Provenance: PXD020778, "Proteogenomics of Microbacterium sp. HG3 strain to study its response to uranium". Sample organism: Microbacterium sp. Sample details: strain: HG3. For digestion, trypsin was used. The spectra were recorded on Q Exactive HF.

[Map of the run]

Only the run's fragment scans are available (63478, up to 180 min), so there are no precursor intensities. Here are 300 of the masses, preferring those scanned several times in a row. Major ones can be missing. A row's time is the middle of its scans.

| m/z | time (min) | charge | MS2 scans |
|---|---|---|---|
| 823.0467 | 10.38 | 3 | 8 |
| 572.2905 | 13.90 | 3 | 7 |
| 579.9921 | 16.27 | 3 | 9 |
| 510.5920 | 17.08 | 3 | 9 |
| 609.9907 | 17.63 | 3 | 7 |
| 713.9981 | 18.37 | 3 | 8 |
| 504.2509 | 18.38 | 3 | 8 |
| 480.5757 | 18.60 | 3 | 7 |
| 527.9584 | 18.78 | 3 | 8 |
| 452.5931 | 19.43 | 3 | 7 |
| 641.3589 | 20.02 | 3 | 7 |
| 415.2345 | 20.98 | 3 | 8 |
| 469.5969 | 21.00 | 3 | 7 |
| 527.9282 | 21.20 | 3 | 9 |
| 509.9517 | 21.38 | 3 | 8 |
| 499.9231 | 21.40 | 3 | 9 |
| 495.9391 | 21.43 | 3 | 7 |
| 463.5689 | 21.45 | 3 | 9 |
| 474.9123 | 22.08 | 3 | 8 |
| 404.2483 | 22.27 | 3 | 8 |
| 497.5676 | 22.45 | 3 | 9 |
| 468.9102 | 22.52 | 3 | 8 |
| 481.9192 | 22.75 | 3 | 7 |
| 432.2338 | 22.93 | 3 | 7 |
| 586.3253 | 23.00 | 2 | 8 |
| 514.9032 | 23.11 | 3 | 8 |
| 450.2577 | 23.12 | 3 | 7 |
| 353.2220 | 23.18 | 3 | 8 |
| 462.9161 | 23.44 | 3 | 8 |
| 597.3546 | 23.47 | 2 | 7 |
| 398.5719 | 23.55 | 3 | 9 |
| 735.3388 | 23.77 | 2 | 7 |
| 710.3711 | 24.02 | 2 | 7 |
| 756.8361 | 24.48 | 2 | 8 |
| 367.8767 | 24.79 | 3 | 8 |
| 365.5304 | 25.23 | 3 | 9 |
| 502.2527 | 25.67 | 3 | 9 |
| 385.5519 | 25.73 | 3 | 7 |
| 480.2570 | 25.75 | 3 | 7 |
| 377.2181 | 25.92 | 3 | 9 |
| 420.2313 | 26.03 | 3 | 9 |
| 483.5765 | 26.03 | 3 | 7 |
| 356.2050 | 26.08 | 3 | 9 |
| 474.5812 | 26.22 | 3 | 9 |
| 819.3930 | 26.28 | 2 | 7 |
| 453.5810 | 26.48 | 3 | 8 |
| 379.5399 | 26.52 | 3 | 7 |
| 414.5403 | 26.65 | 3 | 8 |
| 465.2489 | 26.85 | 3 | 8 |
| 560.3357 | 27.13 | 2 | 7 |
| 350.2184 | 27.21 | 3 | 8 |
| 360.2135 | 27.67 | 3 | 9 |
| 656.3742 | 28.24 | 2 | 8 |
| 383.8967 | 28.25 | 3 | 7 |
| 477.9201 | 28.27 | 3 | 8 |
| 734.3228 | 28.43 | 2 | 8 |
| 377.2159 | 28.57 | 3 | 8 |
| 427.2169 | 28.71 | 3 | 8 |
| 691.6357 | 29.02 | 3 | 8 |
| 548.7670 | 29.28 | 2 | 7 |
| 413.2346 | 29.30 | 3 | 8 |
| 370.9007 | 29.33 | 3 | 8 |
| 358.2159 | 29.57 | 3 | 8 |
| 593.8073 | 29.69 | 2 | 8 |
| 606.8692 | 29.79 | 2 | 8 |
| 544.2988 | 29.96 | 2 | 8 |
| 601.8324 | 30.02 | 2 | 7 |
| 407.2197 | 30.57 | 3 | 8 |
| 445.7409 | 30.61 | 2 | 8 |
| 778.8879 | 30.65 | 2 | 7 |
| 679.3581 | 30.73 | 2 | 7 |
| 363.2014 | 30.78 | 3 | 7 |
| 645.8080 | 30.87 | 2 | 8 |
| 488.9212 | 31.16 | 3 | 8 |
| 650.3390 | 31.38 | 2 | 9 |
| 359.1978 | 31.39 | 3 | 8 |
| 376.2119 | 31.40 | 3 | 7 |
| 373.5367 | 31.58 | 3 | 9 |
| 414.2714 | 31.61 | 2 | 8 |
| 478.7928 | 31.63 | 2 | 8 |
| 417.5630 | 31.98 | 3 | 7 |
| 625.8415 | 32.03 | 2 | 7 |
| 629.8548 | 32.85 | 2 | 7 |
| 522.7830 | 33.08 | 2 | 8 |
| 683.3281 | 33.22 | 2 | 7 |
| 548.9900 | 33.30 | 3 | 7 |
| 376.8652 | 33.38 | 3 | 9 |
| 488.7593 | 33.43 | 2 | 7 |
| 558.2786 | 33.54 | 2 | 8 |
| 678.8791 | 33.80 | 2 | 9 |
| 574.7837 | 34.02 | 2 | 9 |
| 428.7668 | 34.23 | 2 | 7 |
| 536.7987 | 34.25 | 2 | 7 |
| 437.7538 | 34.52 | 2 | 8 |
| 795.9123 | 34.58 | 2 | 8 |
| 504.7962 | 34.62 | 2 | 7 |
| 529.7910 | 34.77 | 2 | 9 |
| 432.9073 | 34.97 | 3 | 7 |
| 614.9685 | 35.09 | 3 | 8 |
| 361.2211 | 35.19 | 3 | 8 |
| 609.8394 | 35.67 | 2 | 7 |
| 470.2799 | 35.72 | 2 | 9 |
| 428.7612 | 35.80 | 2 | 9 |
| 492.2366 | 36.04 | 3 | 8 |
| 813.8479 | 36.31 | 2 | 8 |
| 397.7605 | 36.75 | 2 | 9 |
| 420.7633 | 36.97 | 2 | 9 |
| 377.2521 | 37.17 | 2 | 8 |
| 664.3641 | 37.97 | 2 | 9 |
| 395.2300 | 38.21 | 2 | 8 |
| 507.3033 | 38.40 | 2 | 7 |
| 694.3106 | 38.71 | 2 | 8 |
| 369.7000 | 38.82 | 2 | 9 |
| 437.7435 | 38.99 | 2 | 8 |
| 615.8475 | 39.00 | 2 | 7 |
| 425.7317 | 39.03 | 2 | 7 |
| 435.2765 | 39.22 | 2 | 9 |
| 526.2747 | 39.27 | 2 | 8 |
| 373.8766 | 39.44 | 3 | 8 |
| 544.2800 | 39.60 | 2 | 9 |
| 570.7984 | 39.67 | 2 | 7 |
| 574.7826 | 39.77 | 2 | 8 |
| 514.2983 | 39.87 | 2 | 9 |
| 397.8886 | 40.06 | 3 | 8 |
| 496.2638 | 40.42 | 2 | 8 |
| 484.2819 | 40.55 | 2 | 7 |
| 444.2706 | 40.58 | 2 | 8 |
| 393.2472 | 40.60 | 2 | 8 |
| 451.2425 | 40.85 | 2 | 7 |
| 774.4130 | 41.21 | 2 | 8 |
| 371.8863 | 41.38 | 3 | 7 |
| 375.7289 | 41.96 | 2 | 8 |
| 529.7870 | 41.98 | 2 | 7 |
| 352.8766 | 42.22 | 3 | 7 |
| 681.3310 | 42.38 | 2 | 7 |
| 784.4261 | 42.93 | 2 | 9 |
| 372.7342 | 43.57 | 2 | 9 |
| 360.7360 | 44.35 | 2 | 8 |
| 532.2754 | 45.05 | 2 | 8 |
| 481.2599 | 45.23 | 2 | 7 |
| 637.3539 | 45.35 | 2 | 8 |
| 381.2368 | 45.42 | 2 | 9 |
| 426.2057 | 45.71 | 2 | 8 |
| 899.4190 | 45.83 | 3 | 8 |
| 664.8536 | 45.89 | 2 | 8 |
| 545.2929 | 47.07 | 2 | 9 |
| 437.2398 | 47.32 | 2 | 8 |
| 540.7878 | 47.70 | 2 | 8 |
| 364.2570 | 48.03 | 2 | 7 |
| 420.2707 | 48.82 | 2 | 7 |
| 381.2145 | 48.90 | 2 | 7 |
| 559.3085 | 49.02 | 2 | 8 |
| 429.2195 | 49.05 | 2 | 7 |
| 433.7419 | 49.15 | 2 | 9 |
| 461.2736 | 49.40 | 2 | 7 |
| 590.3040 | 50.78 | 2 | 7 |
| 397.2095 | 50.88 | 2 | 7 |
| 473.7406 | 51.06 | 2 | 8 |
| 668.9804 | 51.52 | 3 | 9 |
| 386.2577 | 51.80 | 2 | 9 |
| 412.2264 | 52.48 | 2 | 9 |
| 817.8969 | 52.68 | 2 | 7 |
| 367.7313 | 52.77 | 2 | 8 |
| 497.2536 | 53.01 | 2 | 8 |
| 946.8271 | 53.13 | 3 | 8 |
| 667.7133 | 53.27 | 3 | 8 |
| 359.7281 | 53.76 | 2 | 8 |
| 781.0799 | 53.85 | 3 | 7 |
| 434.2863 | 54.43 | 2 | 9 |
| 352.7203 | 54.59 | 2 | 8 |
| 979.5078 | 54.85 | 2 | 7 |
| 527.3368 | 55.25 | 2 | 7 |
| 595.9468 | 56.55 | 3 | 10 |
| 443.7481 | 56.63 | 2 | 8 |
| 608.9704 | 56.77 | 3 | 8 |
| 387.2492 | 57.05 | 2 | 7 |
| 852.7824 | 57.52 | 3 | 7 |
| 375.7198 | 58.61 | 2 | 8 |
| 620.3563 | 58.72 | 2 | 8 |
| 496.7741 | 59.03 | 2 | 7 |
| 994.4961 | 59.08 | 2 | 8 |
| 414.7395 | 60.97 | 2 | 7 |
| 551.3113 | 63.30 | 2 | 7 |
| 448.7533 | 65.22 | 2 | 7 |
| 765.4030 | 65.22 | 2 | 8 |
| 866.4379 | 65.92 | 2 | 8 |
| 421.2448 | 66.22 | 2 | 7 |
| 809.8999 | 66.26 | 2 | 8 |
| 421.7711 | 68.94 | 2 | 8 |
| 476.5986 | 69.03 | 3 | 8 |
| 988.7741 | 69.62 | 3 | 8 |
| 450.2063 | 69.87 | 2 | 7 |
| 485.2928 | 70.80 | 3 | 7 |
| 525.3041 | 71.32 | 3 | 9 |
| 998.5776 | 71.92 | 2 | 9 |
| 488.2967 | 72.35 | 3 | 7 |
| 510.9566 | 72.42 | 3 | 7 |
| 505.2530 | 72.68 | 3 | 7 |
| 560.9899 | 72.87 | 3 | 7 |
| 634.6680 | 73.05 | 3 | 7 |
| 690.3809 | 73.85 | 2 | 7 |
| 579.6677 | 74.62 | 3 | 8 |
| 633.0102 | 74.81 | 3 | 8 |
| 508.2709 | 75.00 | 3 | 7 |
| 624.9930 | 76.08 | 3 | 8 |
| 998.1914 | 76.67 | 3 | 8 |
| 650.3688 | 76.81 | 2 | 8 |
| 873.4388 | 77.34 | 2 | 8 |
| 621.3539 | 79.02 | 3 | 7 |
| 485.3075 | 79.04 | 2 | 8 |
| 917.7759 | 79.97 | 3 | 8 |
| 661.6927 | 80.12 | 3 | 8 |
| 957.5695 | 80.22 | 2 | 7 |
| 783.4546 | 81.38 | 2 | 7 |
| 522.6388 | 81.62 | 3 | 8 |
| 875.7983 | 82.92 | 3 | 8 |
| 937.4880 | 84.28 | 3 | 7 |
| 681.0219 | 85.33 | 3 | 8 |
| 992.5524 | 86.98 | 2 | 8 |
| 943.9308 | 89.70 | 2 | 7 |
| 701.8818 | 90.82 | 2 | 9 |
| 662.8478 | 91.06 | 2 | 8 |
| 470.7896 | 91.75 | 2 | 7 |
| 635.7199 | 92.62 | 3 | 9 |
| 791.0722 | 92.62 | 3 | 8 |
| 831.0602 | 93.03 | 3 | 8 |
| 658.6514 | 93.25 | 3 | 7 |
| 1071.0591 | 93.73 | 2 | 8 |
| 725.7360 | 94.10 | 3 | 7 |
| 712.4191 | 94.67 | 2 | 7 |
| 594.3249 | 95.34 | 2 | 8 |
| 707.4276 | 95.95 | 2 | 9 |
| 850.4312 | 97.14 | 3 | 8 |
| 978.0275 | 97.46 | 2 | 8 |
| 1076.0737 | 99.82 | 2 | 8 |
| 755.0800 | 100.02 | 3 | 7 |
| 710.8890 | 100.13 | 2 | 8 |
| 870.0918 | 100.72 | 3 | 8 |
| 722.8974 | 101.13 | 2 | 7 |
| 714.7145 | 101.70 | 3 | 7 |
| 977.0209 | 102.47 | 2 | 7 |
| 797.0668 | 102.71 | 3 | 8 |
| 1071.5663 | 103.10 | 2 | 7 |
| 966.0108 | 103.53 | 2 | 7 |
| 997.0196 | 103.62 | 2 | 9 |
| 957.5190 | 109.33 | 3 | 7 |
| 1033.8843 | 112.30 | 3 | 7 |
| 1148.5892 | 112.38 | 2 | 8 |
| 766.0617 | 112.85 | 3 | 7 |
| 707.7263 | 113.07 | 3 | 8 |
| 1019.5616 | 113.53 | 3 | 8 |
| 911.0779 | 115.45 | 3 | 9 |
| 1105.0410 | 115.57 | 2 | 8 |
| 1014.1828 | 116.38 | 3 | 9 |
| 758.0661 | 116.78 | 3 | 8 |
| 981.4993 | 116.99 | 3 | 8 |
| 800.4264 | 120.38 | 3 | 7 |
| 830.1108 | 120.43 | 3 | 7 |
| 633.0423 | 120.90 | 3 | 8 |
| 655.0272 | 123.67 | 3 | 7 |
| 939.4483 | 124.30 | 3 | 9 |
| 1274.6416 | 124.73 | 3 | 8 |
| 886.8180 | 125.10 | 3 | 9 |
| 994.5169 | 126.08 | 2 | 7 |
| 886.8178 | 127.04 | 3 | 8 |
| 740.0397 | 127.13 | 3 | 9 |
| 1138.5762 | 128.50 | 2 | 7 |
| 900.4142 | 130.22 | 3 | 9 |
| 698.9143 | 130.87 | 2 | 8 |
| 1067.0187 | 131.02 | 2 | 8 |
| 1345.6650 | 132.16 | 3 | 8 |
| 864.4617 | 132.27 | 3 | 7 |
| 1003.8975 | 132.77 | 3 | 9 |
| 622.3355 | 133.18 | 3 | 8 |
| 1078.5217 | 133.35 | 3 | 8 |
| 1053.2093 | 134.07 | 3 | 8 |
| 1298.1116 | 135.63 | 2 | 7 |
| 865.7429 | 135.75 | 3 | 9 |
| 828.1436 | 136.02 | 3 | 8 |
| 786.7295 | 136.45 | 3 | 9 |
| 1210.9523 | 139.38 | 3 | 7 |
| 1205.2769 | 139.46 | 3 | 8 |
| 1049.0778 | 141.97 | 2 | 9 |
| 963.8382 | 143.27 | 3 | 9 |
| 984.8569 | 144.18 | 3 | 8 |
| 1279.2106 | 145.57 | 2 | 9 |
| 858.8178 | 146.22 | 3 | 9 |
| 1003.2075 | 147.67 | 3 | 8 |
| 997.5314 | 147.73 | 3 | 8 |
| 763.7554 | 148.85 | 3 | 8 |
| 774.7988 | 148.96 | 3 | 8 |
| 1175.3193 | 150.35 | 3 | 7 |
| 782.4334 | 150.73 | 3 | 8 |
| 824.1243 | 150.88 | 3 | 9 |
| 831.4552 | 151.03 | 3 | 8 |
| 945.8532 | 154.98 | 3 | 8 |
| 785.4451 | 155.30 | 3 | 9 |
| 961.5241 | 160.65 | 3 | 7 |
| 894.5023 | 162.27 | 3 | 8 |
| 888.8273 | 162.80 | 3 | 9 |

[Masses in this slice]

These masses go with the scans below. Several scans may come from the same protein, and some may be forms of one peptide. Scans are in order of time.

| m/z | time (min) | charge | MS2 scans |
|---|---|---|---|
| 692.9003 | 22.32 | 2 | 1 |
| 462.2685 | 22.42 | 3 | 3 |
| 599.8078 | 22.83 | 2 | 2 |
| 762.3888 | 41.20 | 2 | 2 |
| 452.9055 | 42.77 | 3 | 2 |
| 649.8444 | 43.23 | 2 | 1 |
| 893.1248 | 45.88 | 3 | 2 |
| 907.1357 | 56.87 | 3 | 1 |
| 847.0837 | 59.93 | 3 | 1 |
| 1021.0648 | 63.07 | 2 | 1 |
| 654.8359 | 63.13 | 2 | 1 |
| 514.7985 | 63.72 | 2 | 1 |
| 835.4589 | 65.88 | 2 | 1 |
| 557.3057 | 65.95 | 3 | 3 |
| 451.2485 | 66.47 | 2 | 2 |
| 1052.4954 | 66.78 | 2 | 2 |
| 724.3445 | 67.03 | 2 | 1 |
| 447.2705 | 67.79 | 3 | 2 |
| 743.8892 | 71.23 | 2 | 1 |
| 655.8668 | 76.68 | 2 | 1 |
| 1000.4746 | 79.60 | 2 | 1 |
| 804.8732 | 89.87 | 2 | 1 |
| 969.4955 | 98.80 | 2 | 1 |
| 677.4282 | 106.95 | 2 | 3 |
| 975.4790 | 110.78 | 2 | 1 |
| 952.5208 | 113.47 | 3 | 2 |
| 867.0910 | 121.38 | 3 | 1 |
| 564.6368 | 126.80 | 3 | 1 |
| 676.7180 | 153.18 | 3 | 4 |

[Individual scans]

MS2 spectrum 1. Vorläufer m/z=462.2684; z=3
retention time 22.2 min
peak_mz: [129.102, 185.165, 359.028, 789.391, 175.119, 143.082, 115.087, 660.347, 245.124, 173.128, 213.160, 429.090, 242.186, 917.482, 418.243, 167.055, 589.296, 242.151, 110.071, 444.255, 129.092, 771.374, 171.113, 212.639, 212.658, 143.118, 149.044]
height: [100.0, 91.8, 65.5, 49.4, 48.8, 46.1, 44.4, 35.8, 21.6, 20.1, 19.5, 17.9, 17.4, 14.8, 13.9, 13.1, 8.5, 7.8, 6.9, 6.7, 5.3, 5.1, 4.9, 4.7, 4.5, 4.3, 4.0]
Annotated peaks:
mz,ion
175.12,y1+
589.30,y6+
660.35,y7+
789.39,y8+
917.48,y9+
213.16,b2+
771.37,y8-H2O+
185.17,a2+
115.09,AA-CO internal
143.08,AA internal
143.12,VA-CO internal
171.11,VA internal
242.15,VAA internal
242.19,LK internal
Proposed sequence: IVAALKEASGNGVR
Estimated confidence: 90%

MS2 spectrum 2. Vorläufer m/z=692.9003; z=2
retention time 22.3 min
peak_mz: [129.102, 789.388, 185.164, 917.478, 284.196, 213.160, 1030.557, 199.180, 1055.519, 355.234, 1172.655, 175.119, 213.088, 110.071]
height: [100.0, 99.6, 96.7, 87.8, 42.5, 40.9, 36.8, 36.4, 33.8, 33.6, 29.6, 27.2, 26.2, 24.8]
Same neutral mass as scan 1, at another charge and at about the same time. Shared peaks include scan 1's b2+, y1+, y8+ and y9+.
Annotated peaks:
mz,ion
175.12,y1+
789.39,y8+
917.48,y9+
1030.56,y10+
1172.66,y12+
213.16,b2+
284.20,b3+
355.23,b4+
185.16,a2+
Proposed sequence: IVAALKEASGNGVR
Estimated confidence: 90%

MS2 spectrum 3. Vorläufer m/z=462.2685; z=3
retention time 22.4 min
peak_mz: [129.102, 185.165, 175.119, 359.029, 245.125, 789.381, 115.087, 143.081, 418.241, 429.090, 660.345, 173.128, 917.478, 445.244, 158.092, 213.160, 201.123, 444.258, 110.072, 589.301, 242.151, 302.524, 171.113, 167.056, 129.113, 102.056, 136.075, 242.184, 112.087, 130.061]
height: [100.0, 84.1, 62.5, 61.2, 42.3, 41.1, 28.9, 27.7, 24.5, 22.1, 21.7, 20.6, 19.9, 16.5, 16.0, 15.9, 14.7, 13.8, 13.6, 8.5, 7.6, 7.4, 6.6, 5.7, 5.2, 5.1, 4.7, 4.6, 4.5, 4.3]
The same precursor as scan 1 and at about the same time. Shared peaks include scan 1's b2+, y1+, y6+, y7+, y8+ and y9+.
Annotated peaks:
mz,ion
175.12,y1+
445.24,y4+
589.30,y6+
660.35,y7+
789.38,y8+
917.48,y9+
213.16,b2+
158.09,y1-NH3+
185.17,a2+
115.09,AA-CO internal
143.08,AA internal
171.11,VA internal
242.15,VAA internal
242.18,LK internal
102.06,imm E
112.09,imm R-NH3
129.11,imm R
Proposed sequence: IVAALKEASGNGVR
Estimated confidence: 99%

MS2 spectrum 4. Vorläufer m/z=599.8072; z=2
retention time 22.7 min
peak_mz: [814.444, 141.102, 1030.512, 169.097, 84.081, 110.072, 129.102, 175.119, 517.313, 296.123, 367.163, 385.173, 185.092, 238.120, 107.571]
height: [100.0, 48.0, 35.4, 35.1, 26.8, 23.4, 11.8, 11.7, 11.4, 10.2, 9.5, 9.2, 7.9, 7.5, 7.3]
Annotated peaks:
mz,ion
175.12,y1+
517.31,y5+
814.44,y8+
1030.51,y10+
169.10,b2+
385.17,b4+
238.12,b3-H2O+
367.16,b4-H2O+
141.10,a2+
185.09,PS internal
Proposed sequence: APSEPAETIAGR
Estimated confidence: 90%

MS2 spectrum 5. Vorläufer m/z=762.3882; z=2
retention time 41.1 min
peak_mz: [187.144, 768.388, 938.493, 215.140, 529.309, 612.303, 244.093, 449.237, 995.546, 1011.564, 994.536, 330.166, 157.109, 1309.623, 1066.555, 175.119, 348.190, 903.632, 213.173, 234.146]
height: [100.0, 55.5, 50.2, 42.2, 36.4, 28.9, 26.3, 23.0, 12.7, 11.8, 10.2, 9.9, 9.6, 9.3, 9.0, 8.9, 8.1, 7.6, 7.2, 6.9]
Annotated peaks:
mz,ion
234.15,y2+
348.19,y3+
449.24,y4+
612.30,y5+
768.39,y7+
938.49,y9+
1066.56,y10+
1309.62,y12+
215.14,b2+
330.17,b3+
187.14,a2+
244.09,DQ internal
Proposed sequence: TLDQQGIGVYTNSK
Estimated confidence: 99%

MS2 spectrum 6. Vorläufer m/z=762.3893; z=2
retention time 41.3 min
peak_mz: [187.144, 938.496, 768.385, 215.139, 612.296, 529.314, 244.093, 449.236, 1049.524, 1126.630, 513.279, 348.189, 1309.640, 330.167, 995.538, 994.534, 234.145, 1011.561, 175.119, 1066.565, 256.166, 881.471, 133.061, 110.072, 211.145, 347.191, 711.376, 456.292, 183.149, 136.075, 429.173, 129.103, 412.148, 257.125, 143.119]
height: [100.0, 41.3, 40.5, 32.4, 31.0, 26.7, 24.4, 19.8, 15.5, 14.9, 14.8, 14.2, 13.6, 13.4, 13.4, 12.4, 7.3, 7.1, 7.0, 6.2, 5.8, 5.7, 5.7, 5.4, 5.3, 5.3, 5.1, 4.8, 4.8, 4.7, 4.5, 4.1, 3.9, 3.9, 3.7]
The same precursor as scan 5 and at about the same time. Shared peaks include that scan's y2+, y3+, y4+, y5+, y7+, y9+, y10+ and y12+.
Annotated peaks:
mz,ion
234.15,y2+
348.19,y3+
449.24,y4+
612.30,y5+
711.38,y6+
768.39,y7+
881.47,y8+
938.50,y9+
1066.57,y10+
1309.64,y12+
215.14,b2+
330.17,b3+
129.10,y1-H2O+
1049.52,y10-NH3+
187.14,a2+
244.09,DQ internal
257.13,QQ internal
429.17,DQQG internal
136.08,imm Y
Proposed sequence: TLDQQGIGVYTNSK
Estimated confidence: 99%

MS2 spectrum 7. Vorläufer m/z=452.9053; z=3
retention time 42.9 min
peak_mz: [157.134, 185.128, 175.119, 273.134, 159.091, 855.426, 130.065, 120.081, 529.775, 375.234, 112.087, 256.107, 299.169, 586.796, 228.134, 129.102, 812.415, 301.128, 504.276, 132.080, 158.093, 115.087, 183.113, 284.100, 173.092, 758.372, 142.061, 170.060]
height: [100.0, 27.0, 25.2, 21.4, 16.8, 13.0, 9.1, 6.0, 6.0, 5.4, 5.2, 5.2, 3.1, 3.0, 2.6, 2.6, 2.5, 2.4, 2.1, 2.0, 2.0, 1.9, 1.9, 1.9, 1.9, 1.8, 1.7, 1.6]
Annotated peaks:
mz,ion
175.12,y1+
375.23,y3+
504.28,y4+
529.78,y8++
586.80,y9++
185.13,b2+
299.17,b3+
158.09,y1-NH3+
758.37,y6-NH3+
855.43,y7-NH3+
157.13,a2+
228.13,LN internal
273.13,NW-CO internal
301.13,NW internal
112.09,imm R-NH3
159.09,imm W
Proposed sequence: ALNWPDRELSR
Estimated confidence: 99%

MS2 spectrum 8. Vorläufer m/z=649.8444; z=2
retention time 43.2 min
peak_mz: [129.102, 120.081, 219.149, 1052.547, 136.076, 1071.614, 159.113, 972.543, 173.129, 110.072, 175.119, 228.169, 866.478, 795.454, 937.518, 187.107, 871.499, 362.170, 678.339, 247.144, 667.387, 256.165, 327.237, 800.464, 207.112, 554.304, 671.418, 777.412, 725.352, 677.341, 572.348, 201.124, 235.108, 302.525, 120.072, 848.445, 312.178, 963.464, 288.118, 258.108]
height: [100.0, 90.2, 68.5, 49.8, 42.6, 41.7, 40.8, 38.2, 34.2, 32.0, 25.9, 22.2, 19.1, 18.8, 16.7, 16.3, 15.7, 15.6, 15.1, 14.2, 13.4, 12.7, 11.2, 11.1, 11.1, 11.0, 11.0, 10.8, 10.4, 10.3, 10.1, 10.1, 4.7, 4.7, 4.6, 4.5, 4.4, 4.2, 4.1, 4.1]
Annotated peaks:
mz,ion
175.12,y1+
312.18,y2+
554.30,y4+
667.39,y5+
795.45,y6+
866.48,y7+
937.52,y8+
1052.55,y9+
247.14,b2+
362.17,b3+
219.15,a2+
258.11,DAA internal
110.07,imm H
120.08,imm F
Proposed sequence: FVDAAQIELHR
Estimated confidence: 99%

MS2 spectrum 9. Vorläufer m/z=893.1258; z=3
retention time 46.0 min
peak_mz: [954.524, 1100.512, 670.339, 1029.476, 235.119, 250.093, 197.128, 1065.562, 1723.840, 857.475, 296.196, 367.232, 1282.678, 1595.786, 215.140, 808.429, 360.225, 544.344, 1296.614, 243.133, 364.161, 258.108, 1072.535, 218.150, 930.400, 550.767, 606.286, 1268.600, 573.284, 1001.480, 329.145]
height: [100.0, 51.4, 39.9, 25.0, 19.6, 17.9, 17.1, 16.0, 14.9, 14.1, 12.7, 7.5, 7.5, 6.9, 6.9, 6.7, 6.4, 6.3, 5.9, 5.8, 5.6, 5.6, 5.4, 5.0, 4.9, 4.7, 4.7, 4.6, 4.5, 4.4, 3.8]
Annotated peaks:
mz,ion
360.23,y3+
544.34,y5+
857.48,y8+
954.52,y9+
1282.68,y12+
930.40,b8+
1029.48,b9+
1100.51,b10+
550.77,b10++
1296.61,b12+
1595.79,b15+
1723.84,b16+
1065.56,y10-NH3+
1001.48,b19-NH3++
197.13,PV internal
258.11,EQ internal
296.20,PVV internal
329.15,AEQ internal
367.23,VAPV internal
Proposed sequence: SSDRPSHYVAPVVAEQPPTDAINVK
Estimated confidence: 90%

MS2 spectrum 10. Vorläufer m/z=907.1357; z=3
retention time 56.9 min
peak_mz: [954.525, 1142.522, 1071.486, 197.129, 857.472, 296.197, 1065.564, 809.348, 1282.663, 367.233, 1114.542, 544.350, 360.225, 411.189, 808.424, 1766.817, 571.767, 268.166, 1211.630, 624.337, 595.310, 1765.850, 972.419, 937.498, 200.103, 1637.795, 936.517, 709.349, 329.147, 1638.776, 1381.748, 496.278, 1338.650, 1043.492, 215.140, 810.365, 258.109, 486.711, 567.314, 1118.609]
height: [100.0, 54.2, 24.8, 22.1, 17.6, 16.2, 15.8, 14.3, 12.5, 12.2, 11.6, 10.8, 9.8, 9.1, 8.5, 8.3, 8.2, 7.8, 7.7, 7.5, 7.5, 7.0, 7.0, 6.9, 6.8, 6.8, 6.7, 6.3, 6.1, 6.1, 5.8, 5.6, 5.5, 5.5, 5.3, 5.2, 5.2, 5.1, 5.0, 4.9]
Against scan 9, this peptide measures about 42.03 Da heavier. Recurring here: that scan's y3+, y5+, y8+, y9+ and y12+. Shifted by that mass, divided by the ion's charge: that scan's b8+ to 972.42, b9+ to 1071.49, b10+ to 1142.52, b10++ to 571.77, b12+ to 1338.65.
Annotated peaks:
mz,ion
360.23,y3+
544.35,y5+
857.47,y8+
954.53,y9+
1211.63,y11+
1282.66,y12+
1381.75,y13+
809.35,b7+
972.42,b8+
486.71,b8++
1071.49,b9+
1142.52,b10+
571.77,b10++
1338.65,b12+
1637.80,b15+
1765.85,b16+
936.52,y9-H2O+
937.50,y9-NH3+
1065.56,y10-NH3+
1043.49,a9+
197.13,PV internal
258.11,EQ internal
268.17,VAP internal
296.20,PVV internal
329.15,AEQ internal
367.23,VAPV internal
411.19,PPTD internal
496.28,PVVAE internal
595.31,PPTDAI internal
624.34,PVVAEQ internal
Proposed sequence: [Acetyl]-SSDRPSHYVAPVVAEQPPTDAINVK
Estimated confidence: 90%

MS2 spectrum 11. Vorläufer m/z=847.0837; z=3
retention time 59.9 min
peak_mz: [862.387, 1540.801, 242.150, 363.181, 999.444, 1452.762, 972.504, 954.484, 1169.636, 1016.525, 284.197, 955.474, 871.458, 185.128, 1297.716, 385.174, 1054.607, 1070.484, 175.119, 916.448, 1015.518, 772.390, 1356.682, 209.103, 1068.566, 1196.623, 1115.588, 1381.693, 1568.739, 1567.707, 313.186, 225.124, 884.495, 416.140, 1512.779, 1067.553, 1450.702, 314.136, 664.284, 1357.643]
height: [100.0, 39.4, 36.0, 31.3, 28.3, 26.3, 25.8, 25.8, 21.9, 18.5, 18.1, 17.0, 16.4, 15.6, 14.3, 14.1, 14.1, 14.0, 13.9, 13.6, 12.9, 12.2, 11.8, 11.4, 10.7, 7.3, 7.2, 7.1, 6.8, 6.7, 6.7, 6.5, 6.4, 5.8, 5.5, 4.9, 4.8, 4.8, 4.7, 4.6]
Annotated peaks:
mz,ion
175.12,y1+
363.18,y3+
664.28,y5+
862.39,y7+
999.44,y8+
1070.48,y9+
1567.71,y14+
772.39,b7+
871.46,b8+
972.50,b9+
1356.68,b13+
1540.80,b15+
954.48,b9-H2O+
955.47,b9-NH3+
185.13,AL internal
209.10,AH internal
314.14,PSE internal
385.17,PSEA internal
Proposed sequence: SRGELTQVTPSEALAHPTWDMGR
Estimated confidence: 90%

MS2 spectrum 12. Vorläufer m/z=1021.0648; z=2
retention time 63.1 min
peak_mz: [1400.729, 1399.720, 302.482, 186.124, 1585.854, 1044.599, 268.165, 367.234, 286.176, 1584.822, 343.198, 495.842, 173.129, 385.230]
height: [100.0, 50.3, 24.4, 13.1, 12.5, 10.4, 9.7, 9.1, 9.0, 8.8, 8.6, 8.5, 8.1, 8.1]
Annotated peaks:
mz,ion
1044.60,y9+
1399.72,y12+
1584.82,y14+
286.18,b3+
268.17,b3-H2O+
367.23,b4-H2O+
343.20,ATVA internal
1400.73,y12+ isotope
Proposed sequence: LATVAGKPEEPIFQEALAR selected as M+1
Estimated confidence: 60%
Not ruled out: something else, 40%

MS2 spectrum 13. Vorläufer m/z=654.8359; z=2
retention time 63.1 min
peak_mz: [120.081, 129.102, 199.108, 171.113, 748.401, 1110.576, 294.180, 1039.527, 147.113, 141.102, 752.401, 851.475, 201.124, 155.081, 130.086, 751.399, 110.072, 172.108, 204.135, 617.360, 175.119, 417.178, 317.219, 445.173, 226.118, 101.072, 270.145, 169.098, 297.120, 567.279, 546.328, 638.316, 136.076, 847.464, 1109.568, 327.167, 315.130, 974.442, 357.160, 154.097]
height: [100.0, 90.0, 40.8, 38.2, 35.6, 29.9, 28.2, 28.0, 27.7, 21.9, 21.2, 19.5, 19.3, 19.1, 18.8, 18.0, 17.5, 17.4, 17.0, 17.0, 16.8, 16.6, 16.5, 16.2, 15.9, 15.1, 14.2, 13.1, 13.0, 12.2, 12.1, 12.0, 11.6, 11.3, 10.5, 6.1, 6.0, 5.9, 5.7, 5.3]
Annotated peaks:
mz,ion
147.11,y1+
204.14,y2+
317.22,y3+
546.33,y6+
617.36,y7+
748.40,y8+
847.46,y9+
1109.57,y11+
315.13,b3+
129.10,y1-H2O+
130.09,y1-NH3+
297.12,b3-H2O+
445.17,b4-NH3+
974.44,b10-H2O+
101.07,a1+
172.11,a2+
120.08,imm F
Proposed sequence: QADFVMASAALGK
Estimated confidence: 99%
Likely also present: TPAGMVLATGDFK (2+), giving b2+ 199.11, b3+ 270.15, y2+ 294.18, b4+ 327.17, y5+ 567.28, y6+ 638.32, y7+ 751.40

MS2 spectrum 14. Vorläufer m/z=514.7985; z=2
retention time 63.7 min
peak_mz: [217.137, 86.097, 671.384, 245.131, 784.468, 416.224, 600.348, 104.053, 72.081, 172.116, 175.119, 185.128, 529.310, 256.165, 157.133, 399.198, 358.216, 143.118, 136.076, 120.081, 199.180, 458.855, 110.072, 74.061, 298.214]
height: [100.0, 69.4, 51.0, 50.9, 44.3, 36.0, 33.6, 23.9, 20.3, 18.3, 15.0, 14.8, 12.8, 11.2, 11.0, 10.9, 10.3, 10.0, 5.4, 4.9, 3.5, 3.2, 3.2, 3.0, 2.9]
Annotated peaks:
mz,ion
175.12,y1+
416.22,y4+
529.31,y5+
600.35,y6+
671.38,y7+
784.47,y8+
245.13,b2+
358.22,b3+
399.20,y4-NH3+
217.14,a2+
157.13,LA-CO internal
185.13,LA internal
256.17,LAA internal
298.21,LLA internal
86.10,imm L/I
104.05,imm M
Proposed sequence: MLLAALPGSR
Estimated confidence: 99%

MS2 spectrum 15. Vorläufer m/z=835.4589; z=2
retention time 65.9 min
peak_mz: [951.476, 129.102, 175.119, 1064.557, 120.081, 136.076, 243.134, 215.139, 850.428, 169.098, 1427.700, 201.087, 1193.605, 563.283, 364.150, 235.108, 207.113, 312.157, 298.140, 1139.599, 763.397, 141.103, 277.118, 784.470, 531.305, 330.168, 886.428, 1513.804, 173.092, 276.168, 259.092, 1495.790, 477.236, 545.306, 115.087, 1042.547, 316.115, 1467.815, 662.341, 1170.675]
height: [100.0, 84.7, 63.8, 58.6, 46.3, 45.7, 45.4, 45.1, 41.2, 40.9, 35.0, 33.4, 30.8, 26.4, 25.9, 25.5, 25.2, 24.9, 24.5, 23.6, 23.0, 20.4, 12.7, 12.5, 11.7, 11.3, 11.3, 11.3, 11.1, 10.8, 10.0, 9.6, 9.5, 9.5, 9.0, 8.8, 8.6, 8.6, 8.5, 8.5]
Annotated peaks:
mz,ion
175.12,y1+
531.31,y4+
1513.80,y14+
784.47,b8+
1139.60,b11+
1495.79,b14+
Proposed sequence: RTGLSIGVPEEVAWR
Estimated confidence: 90%
Likely also present: LESFEITSTVASETR (2+), giving b2+ 243.13, y2+ 276.17, b3+ 330.17, b4+ 477.24, y5+ 563.28, y7+ 763.40, y8+ 850.43, y9+ 951.48, y10+ 1064.56, y11+ 1193.61, y13+ 1427.70

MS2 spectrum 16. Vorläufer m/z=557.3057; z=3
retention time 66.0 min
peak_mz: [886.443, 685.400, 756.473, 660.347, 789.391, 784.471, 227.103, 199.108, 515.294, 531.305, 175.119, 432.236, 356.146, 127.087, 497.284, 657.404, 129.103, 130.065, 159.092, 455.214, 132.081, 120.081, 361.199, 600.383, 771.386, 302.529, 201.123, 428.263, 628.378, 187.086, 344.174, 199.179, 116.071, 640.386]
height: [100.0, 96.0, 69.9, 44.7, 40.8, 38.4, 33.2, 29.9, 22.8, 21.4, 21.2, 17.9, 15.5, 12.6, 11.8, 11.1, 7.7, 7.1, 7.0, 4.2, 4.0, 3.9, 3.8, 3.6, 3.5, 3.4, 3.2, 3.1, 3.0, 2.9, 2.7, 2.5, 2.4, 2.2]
The same neutral mass as scan 15, at another charge and at about the same time. Shared peaks include scan 15's b8+, y1+ and y4+.
Annotated peaks:
mz,ion
175.12,y1+
361.20,y2+
432.24,y3+
531.31,y4+
660.35,y5+
789.39,y6+
886.44,y7+
428.26,b4+
515.29,b5+
628.38,b6+
685.40,b7+
784.47,b8+
344.17,y2-NH3+
771.39,y6-H2O+
497.28,b5-H2O+
600.38,a6+
657.40,a7+
756.47,a8+
199.11,PE-CO internal
201.12,LS internal
227.10,PE internal
356.15,PEE internal
455.21,VPEE internal
159.09,imm W
Proposed sequence: RTGLSIGVPEEVAWR
Estimated confidence: 99%

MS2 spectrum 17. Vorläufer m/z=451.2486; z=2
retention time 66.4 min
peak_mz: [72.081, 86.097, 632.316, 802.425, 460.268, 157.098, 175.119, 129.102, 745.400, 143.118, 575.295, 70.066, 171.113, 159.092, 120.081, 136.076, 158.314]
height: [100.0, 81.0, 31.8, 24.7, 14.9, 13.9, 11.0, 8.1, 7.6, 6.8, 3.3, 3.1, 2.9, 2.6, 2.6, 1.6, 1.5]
Annotated peaks:
mz,ion
175.12,y1+
460.27,y3+
575.30,y4+
632.32,y5+
745.40,y6+
802.43,y7+
157.10,b2+
129.10,a2+
143.12,GL-CO internal
171.11,GL internal
72.08,imm V
86.10,imm L/I
159.09,imm W
Proposed sequence: VGLGDWVR
Estimated confidence: 99%

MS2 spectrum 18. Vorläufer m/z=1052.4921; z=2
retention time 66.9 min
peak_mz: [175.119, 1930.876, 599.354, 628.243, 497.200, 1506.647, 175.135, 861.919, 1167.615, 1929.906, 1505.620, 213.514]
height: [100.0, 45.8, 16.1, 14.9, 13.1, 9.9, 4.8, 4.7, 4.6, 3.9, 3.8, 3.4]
Annotated peaks:
mz,ion
175.12,y1+
599.35,y5+
497.20,b5+
628.24,b6+
1505.62,b13+
1167.62,y10-NH3+
Proposed sequence: [Gln->pyro-Glu]-QGVDNMYESDQVRPVLDR
Estimated confidence: 60%
Not ruled out: something else, 40%

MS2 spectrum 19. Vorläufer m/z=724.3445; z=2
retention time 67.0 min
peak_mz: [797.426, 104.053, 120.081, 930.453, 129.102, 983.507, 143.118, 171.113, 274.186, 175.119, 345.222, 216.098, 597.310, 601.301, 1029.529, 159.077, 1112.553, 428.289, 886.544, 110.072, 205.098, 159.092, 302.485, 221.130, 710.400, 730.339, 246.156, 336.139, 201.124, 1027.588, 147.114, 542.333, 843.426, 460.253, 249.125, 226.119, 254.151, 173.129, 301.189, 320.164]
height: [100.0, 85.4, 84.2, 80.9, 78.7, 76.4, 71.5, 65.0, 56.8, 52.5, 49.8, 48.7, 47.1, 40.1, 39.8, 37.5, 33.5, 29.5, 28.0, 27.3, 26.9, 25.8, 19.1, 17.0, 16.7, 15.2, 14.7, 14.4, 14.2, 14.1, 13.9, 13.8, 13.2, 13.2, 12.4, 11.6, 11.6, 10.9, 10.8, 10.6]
Annotated peaks:
mz,ion
175.12,y1+
246.16,y2+
345.22,y3+
460.25,y4+
597.31,y5+
710.40,y6+
797.43,y7+
983.51,y8+
1112.55,y9+
205.10,b2+
336.14,b3+
173.13,SL-CO internal
201.12,SL internal
104.05,imm M
110.07,imm H
120.08,imm F
159.09,imm W
Proposed sequence: FGMEWSLHDVAR
Estimated confidence: 99%
Likely also present: VATFVSIEPDDVR (2+), giving b2+ 171.11, y2+ 274.19, y6+ 730.34, y7+ 843.43, y8+ 930.45, y9+ 1029.53

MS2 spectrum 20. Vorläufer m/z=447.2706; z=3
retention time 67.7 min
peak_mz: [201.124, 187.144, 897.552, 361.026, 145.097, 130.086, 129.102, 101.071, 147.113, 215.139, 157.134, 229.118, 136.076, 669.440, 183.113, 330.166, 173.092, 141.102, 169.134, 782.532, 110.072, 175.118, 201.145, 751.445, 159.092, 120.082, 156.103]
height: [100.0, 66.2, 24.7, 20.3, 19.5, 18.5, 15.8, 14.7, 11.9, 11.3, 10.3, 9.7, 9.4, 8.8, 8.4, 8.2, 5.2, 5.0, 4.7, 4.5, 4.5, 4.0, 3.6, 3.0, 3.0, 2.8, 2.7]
Annotated peaks:
mz,ion
147.11,y1+
669.44,y6+
782.53,y7+
897.55,y8+
229.12,b2+
330.17,b3+
129.10,y1-H2O+
130.09,y1-NH3+
201.12,a2+
187.14,LT-CO internal
215.14,LT internal
Proposed sequence: DLTIDIGRPLVK
Estimated confidence: 99%

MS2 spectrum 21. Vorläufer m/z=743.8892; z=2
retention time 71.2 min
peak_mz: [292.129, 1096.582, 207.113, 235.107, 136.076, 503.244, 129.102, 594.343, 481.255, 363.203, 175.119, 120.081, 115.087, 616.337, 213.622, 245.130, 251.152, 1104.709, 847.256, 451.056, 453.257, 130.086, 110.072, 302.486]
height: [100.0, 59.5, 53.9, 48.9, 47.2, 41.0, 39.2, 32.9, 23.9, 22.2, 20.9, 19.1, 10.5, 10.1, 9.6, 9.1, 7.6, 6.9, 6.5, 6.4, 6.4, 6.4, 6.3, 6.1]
Annotated peaks:
mz,ion
503.24,y5+
616.34,y6+
1096.58,y10+
235.11,b2+
292.13,b3+
129.10,y1-H2O+
130.09,y1-NH3+
207.11,a2+
245.13,PF internal
251.15,HI internal
481.26,PFVH internal
594.34,PFVHI internal
110.07,imm H
120.08,imm F
Proposed sequence: SFGVPFVHIPSGDK
Estimated confidence: 90%

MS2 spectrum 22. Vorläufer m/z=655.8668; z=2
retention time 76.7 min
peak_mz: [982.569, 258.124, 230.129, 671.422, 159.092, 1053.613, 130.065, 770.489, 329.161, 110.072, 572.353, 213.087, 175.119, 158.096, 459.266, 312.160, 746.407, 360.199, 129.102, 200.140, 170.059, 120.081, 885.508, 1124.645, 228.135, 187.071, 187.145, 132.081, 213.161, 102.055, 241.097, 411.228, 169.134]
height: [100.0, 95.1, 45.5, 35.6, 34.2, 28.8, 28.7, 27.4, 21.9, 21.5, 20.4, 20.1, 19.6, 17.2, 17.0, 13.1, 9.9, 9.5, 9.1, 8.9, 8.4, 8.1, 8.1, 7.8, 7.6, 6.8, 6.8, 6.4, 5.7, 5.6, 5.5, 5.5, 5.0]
Annotated peaks:
mz,ion
175.12,y1+
360.20,y4+
459.27,y5+
572.35,y6+
671.42,y7+
770.49,y8+
885.51,y9+
982.57,y10+
1053.61,y11+
1124.65,y12+
258.12,b2+
329.16,b3+
230.13,a2+
213.09,PD internal
213.16,VL internal
228.14,VAG internal
159.09,imm W
Proposed sequence: WAAPDVVLVAGGR
Estimated confidence: 99%

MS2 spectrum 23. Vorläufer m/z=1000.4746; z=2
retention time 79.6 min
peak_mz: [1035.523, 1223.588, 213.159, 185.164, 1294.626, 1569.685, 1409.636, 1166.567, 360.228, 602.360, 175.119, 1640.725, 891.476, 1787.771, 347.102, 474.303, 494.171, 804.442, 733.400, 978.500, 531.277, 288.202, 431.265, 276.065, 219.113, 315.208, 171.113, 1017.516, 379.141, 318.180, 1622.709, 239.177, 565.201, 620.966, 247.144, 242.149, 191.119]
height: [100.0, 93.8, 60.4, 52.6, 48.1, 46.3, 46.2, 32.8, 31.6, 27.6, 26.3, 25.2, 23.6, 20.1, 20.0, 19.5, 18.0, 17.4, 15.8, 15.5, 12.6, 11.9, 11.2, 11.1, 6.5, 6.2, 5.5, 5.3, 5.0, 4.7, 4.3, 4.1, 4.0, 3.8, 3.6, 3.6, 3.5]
Annotated peaks:
mz,ion
175.12,y1+
288.20,y2+
474.30,y4+
602.36,y6+
733.40,y7+
804.44,y8+
891.48,y9+
978.50,y10+
1035.52,y11+
1166.57,y12+
1223.59,y13+
1294.63,y14+
1409.64,y15+
1569.69,y16+
1640.73,y17+
1787.77,y18+
213.16,b2+
360.23,b3+
431.27,b4+
1017.52,y11-H2O+
1622.71,y17-H2O+
185.16,a2+
191.12,FA-CO internal
219.11,FA internal
247.14,VF internal
276.07,C[Carbamidomethyl]D internal
318.18,VFA internal
347.10,AC[Carbamidomethyl]D internal
379.14,FAC[Carbamidomethyl] internal
494.17,FAC[Carbamidomethyl]D internal
Proposed sequence: IVFAC[Carbamidomethyl]DAGMGSSAMGASVLR
Estimated confidence: 99%

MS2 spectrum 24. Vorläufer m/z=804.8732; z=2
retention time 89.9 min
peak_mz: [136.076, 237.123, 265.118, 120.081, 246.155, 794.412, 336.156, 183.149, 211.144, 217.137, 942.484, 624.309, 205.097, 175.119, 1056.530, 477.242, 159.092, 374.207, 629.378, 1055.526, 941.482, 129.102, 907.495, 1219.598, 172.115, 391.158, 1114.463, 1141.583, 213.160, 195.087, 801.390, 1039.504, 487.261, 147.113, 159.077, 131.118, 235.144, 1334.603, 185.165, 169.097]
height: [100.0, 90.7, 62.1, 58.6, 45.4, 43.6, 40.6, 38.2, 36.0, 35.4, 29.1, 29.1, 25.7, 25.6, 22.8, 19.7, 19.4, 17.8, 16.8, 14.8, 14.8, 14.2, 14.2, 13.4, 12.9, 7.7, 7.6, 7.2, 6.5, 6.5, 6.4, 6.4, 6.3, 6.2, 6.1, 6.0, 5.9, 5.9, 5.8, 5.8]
Annotated peaks:
mz,ion
175.12,y1+
477.24,y5+
624.31,y6+
794.41,y8+
941.48,y9+
1055.53,y10+
205.10,b2+
391.16,b4+
120.08,imm F
136.08,imm Y
Proposed sequence: FGADYNFGIFGGTSR
Estimated confidence: 99%

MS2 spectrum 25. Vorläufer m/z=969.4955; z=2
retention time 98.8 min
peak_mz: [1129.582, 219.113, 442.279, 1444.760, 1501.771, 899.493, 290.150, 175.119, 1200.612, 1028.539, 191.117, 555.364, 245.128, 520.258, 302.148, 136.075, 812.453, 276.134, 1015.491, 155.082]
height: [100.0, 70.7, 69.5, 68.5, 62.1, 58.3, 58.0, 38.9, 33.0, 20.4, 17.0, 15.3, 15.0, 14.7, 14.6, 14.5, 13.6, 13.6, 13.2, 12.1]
Annotated peaks:
mz,ion
175.12,y1+
442.28,y4+
555.36,y5+
812.45,y8+
899.49,y9+
1028.54,y10+
1129.58,y11+
1200.61,y12+
1444.76,y14+
1501.77,y15+
219.11,b2+
290.15,b3+
191.12,a2+
155.08,GP internal
245.13,PF internal
276.13,AFG internal
302.15,FGP internal
Proposed sequence: FAAFGPFATESGAELPGIR
Estimated confidence: 99%

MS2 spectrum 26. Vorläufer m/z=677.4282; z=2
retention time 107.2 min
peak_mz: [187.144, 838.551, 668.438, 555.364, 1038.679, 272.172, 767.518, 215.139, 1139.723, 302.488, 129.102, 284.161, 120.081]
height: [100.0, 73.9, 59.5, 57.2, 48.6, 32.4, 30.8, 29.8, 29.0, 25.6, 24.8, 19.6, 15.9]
Annotated peaks:
mz,ion
272.17,y2+
555.36,y5+
668.44,y6+
767.52,y7+
838.55,y8+
1038.68,y10+
1139.72,y11+
215.14,b2+
187.14,a2+
Proposed sequence: TLTSLAVLGLLPR
Estimated confidence: 99%

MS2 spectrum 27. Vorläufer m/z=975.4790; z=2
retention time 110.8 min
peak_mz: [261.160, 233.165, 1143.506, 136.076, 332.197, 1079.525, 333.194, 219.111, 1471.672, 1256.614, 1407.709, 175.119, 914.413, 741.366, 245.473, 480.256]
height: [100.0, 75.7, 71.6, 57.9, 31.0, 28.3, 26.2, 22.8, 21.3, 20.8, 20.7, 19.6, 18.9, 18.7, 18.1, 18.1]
Annotated peaks:
mz,ion
333.19,y2+
480.26,y3+
914.41,y7+
1143.51,y9+
1256.61,y10+
1471.67,y12+
261.16,b2+
332.20,b3+
233.17,a2+
219.11,FA internal
Proposed sequence: LFAFNTLTQAM[Oxidation]ESFWK
Estimated confidence: 99%

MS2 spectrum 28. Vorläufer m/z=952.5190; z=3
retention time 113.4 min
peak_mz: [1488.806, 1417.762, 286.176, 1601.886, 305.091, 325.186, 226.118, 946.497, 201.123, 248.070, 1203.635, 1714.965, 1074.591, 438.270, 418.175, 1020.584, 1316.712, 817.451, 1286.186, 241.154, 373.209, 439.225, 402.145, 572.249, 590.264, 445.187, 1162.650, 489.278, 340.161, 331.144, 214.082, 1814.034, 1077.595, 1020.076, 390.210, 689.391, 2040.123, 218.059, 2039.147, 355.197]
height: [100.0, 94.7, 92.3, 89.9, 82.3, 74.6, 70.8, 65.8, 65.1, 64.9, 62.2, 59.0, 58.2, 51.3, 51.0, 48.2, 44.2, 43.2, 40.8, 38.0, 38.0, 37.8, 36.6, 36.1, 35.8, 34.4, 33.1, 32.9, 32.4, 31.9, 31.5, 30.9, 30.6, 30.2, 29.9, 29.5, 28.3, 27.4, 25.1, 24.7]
Annotated peaks:
mz,ion
390.21,y3+
489.28,y4+
689.39,y6+
817.45,y7+
946.50,y8+
1074.59,y9+
1203.64,y10+
1316.71,y11+
1417.76,y12+
1488.81,y13+
1601.89,y14+
1714.97,y15+
1814.03,y16+
2039.15,y18+
1020.08,y18++
286.18,b3+
373.21,b4+
590.26,b6+
355.20,b4-H2O+
572.25,b6-H2O+
201.12,IS internal
218.06,C[Carbamidomethyl]G internal
226.12,PQ internal
248.07,SC[Carbamidomethyl] internal
305.09,SC[Carbamidomethyl]G internal
325.19,INP internal
331.14,C[Carbamidomethyl]GI internal
340.16,NPQ internal
418.18,ISC[Carbamidomethyl]G internal
438.27,PQVI internal
445.19,C[Carbamidomethyl]GIN internal
1020.58,y18++ isotope
Proposed sequence: TAISC[Carbamidomethyl]GINPQVILATLEKEQSLVTNR
Estimated confidence: 99%

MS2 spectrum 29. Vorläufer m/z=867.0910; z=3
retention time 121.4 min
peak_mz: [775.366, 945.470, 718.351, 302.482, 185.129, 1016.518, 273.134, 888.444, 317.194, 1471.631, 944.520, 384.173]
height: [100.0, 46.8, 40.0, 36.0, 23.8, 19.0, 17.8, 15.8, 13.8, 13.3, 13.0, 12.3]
Annotated peaks:
mz,ion
317.19,y3+
718.35,y8+
775.37,y9+
888.44,y10+
945.47,y11+
1016.52,y12+
384.17,b3-H2O+
273.13,a2+
185.13,LA internal
Proposed sequence: NWTAADLDHFADLLAGLGGGEASAAR
Estimated confidence: 60%
Not ruled out: something else, 40%

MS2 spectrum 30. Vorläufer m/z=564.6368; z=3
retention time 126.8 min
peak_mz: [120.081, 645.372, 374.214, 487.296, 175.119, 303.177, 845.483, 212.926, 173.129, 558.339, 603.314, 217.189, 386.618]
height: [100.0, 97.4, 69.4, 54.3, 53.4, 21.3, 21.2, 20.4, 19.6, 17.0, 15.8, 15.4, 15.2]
Annotated peaks:
mz,ion
175.12,y1+
303.18,y3+
374.21,y4+
487.30,y5+
558.34,y6+
645.37,y7+
845.48,y9+
120.08,imm F
Proposed sequence: ESLFGALESLSAIAGAR
Estimated confidence: 90%

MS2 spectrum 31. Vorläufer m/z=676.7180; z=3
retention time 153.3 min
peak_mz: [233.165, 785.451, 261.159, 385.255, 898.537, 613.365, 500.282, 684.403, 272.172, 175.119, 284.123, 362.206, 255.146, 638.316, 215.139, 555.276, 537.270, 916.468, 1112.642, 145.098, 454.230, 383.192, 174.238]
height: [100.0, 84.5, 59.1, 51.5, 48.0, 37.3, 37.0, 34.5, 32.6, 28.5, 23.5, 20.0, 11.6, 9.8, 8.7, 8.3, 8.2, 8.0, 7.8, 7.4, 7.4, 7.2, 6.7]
Annotated peaks:
mz,ion
175.12,y1+
272.17,y2+
385.26,y3+
500.28,y4+
613.37,y5+
684.40,y6+
785.45,y7+
898.54,y8+
261.16,b2+
362.21,b3+
916.47,b9+
255.15,y2-NH3+
233.17,a2+
215.14,IT internal
284.12,PDA internal
383.19,PDAV internal
454.23,PDAVA internal
555.28,PDAVAT internal
Proposed sequence: FITPDAVATTILTALDLPR
Estimated confidence: 99%

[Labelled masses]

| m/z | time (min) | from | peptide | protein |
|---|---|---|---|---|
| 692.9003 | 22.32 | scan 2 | IVAALKEASGNGVR | - |
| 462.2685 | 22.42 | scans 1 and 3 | IVAALKEASGNGVR | - |
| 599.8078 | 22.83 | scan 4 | APSEPAETIAGR | - |
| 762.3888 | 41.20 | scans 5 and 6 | TLDQQGIGVYTNSK | Class E sortase (A0AAD3X1D4) |
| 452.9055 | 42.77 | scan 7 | ALNWPDRELSR | SGNH/GDSL hydrolase family protein (A0AAJ5VEG2) |
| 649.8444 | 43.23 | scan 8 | FVDAAQIELHR | - |
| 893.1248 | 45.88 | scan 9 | SSDRPSHYVAPVVAEQPPTDAINVK | ABC transporter permease (A0A4Y4B8Z2) |
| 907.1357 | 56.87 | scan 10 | [Acetyl]-SSDRPSHYVAPVVAEQPPTDAINVK | ABC transporter permease (A0A4Y4B8Z2) |
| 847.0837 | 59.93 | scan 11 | SRGELTQVTPSEALAHPTWDMGR | - |
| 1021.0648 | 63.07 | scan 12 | LATVAGKPEEPIFQEALAR selected as M+1 (uncertain) | - |
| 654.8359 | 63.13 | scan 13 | QADFVMASAALGK | ABC transporter permease (A0A4Y4B8Z2) |
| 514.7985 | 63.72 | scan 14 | MLLAALPGSR | ABC transporter ATP-binding protein (A0AAJ5VB88) |
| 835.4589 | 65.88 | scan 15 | RTGLSIGVPEEVAWR | - |
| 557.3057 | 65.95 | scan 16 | RTGLSIGVPEEVAWR | - |
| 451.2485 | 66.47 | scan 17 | VGLGDWVR | - |
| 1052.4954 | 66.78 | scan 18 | [Gln->pyro-Glu]-QGVDNMYESDQVRPVLDR (uncertain) | - |
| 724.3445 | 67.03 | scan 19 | FGMEWSLHDVAR | purU |
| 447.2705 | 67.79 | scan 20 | DLTIDIGRPLVK | ABC transporter ATP-binding protein (A0AAJ5VB88) |
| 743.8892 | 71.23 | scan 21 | SFGVPFVHIPSGDK | purU |
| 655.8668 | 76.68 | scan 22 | WAAPDVVLVAGGR | - |
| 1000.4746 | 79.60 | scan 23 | IVFAC[Carbamidomethyl]DAGMGSSAMGASVLR | mtlA |
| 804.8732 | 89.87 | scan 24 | FGADYNFGIFGGTSR | Class E sortase (A0AAD3X1D4) |
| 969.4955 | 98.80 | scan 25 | FAAFGPFATESGAELPGIR | - |
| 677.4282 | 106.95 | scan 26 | TLTSLAVLGLLPR | ABC transporter ATP-binding protein (A0AAJ5VB88) |
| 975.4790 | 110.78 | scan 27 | LFAFNTLTQAM[Oxidation]ESFWK | - |
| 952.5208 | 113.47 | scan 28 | TAISC[Carbamidomethyl]GINPQVILATLEKEQSLVTNR | - |
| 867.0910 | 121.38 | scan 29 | NWTAADLDHFADLLAGLGGGEASAAR (uncertain) | - |
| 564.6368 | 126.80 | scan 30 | ESLFGALESLSAIAGAR | - |
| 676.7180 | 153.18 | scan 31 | FITPDAVATTILTALDLPR | - |

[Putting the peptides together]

- Scans 5, 6 and 24: 2 peptides of Class E sortase (F6W70_16735, A0AAD3X1D4, Microbacterium maritypicum). These scans cover residues 111-125 and 128-141 of its 264 residues.
- Scans 9, 10 and 13: 2 peptides of ABC transporter permease (MLI01_17750, A0A4Y4B8Z2, Microbacterium maritypicum). These scans cover residues 2-26 and 200-212 of its 313 residues.
- Scans 14, 20 and 26: 3 peptides of ABC transporter ATP-binding protein (PWF71_17340, A0AAJ5VB88, Microbacterium maritypicum). These scans cover residues 18-29, 52-64 and 256-265 of its 277 residues.
- Scans 19 and 21: 2 peptides of Formyltetrahydrofolate deformylase (purU, A0ACD4B4R7, Microbacterium maritypicum). These scans cover residues 78-89 and 136-149 of its 283 residues.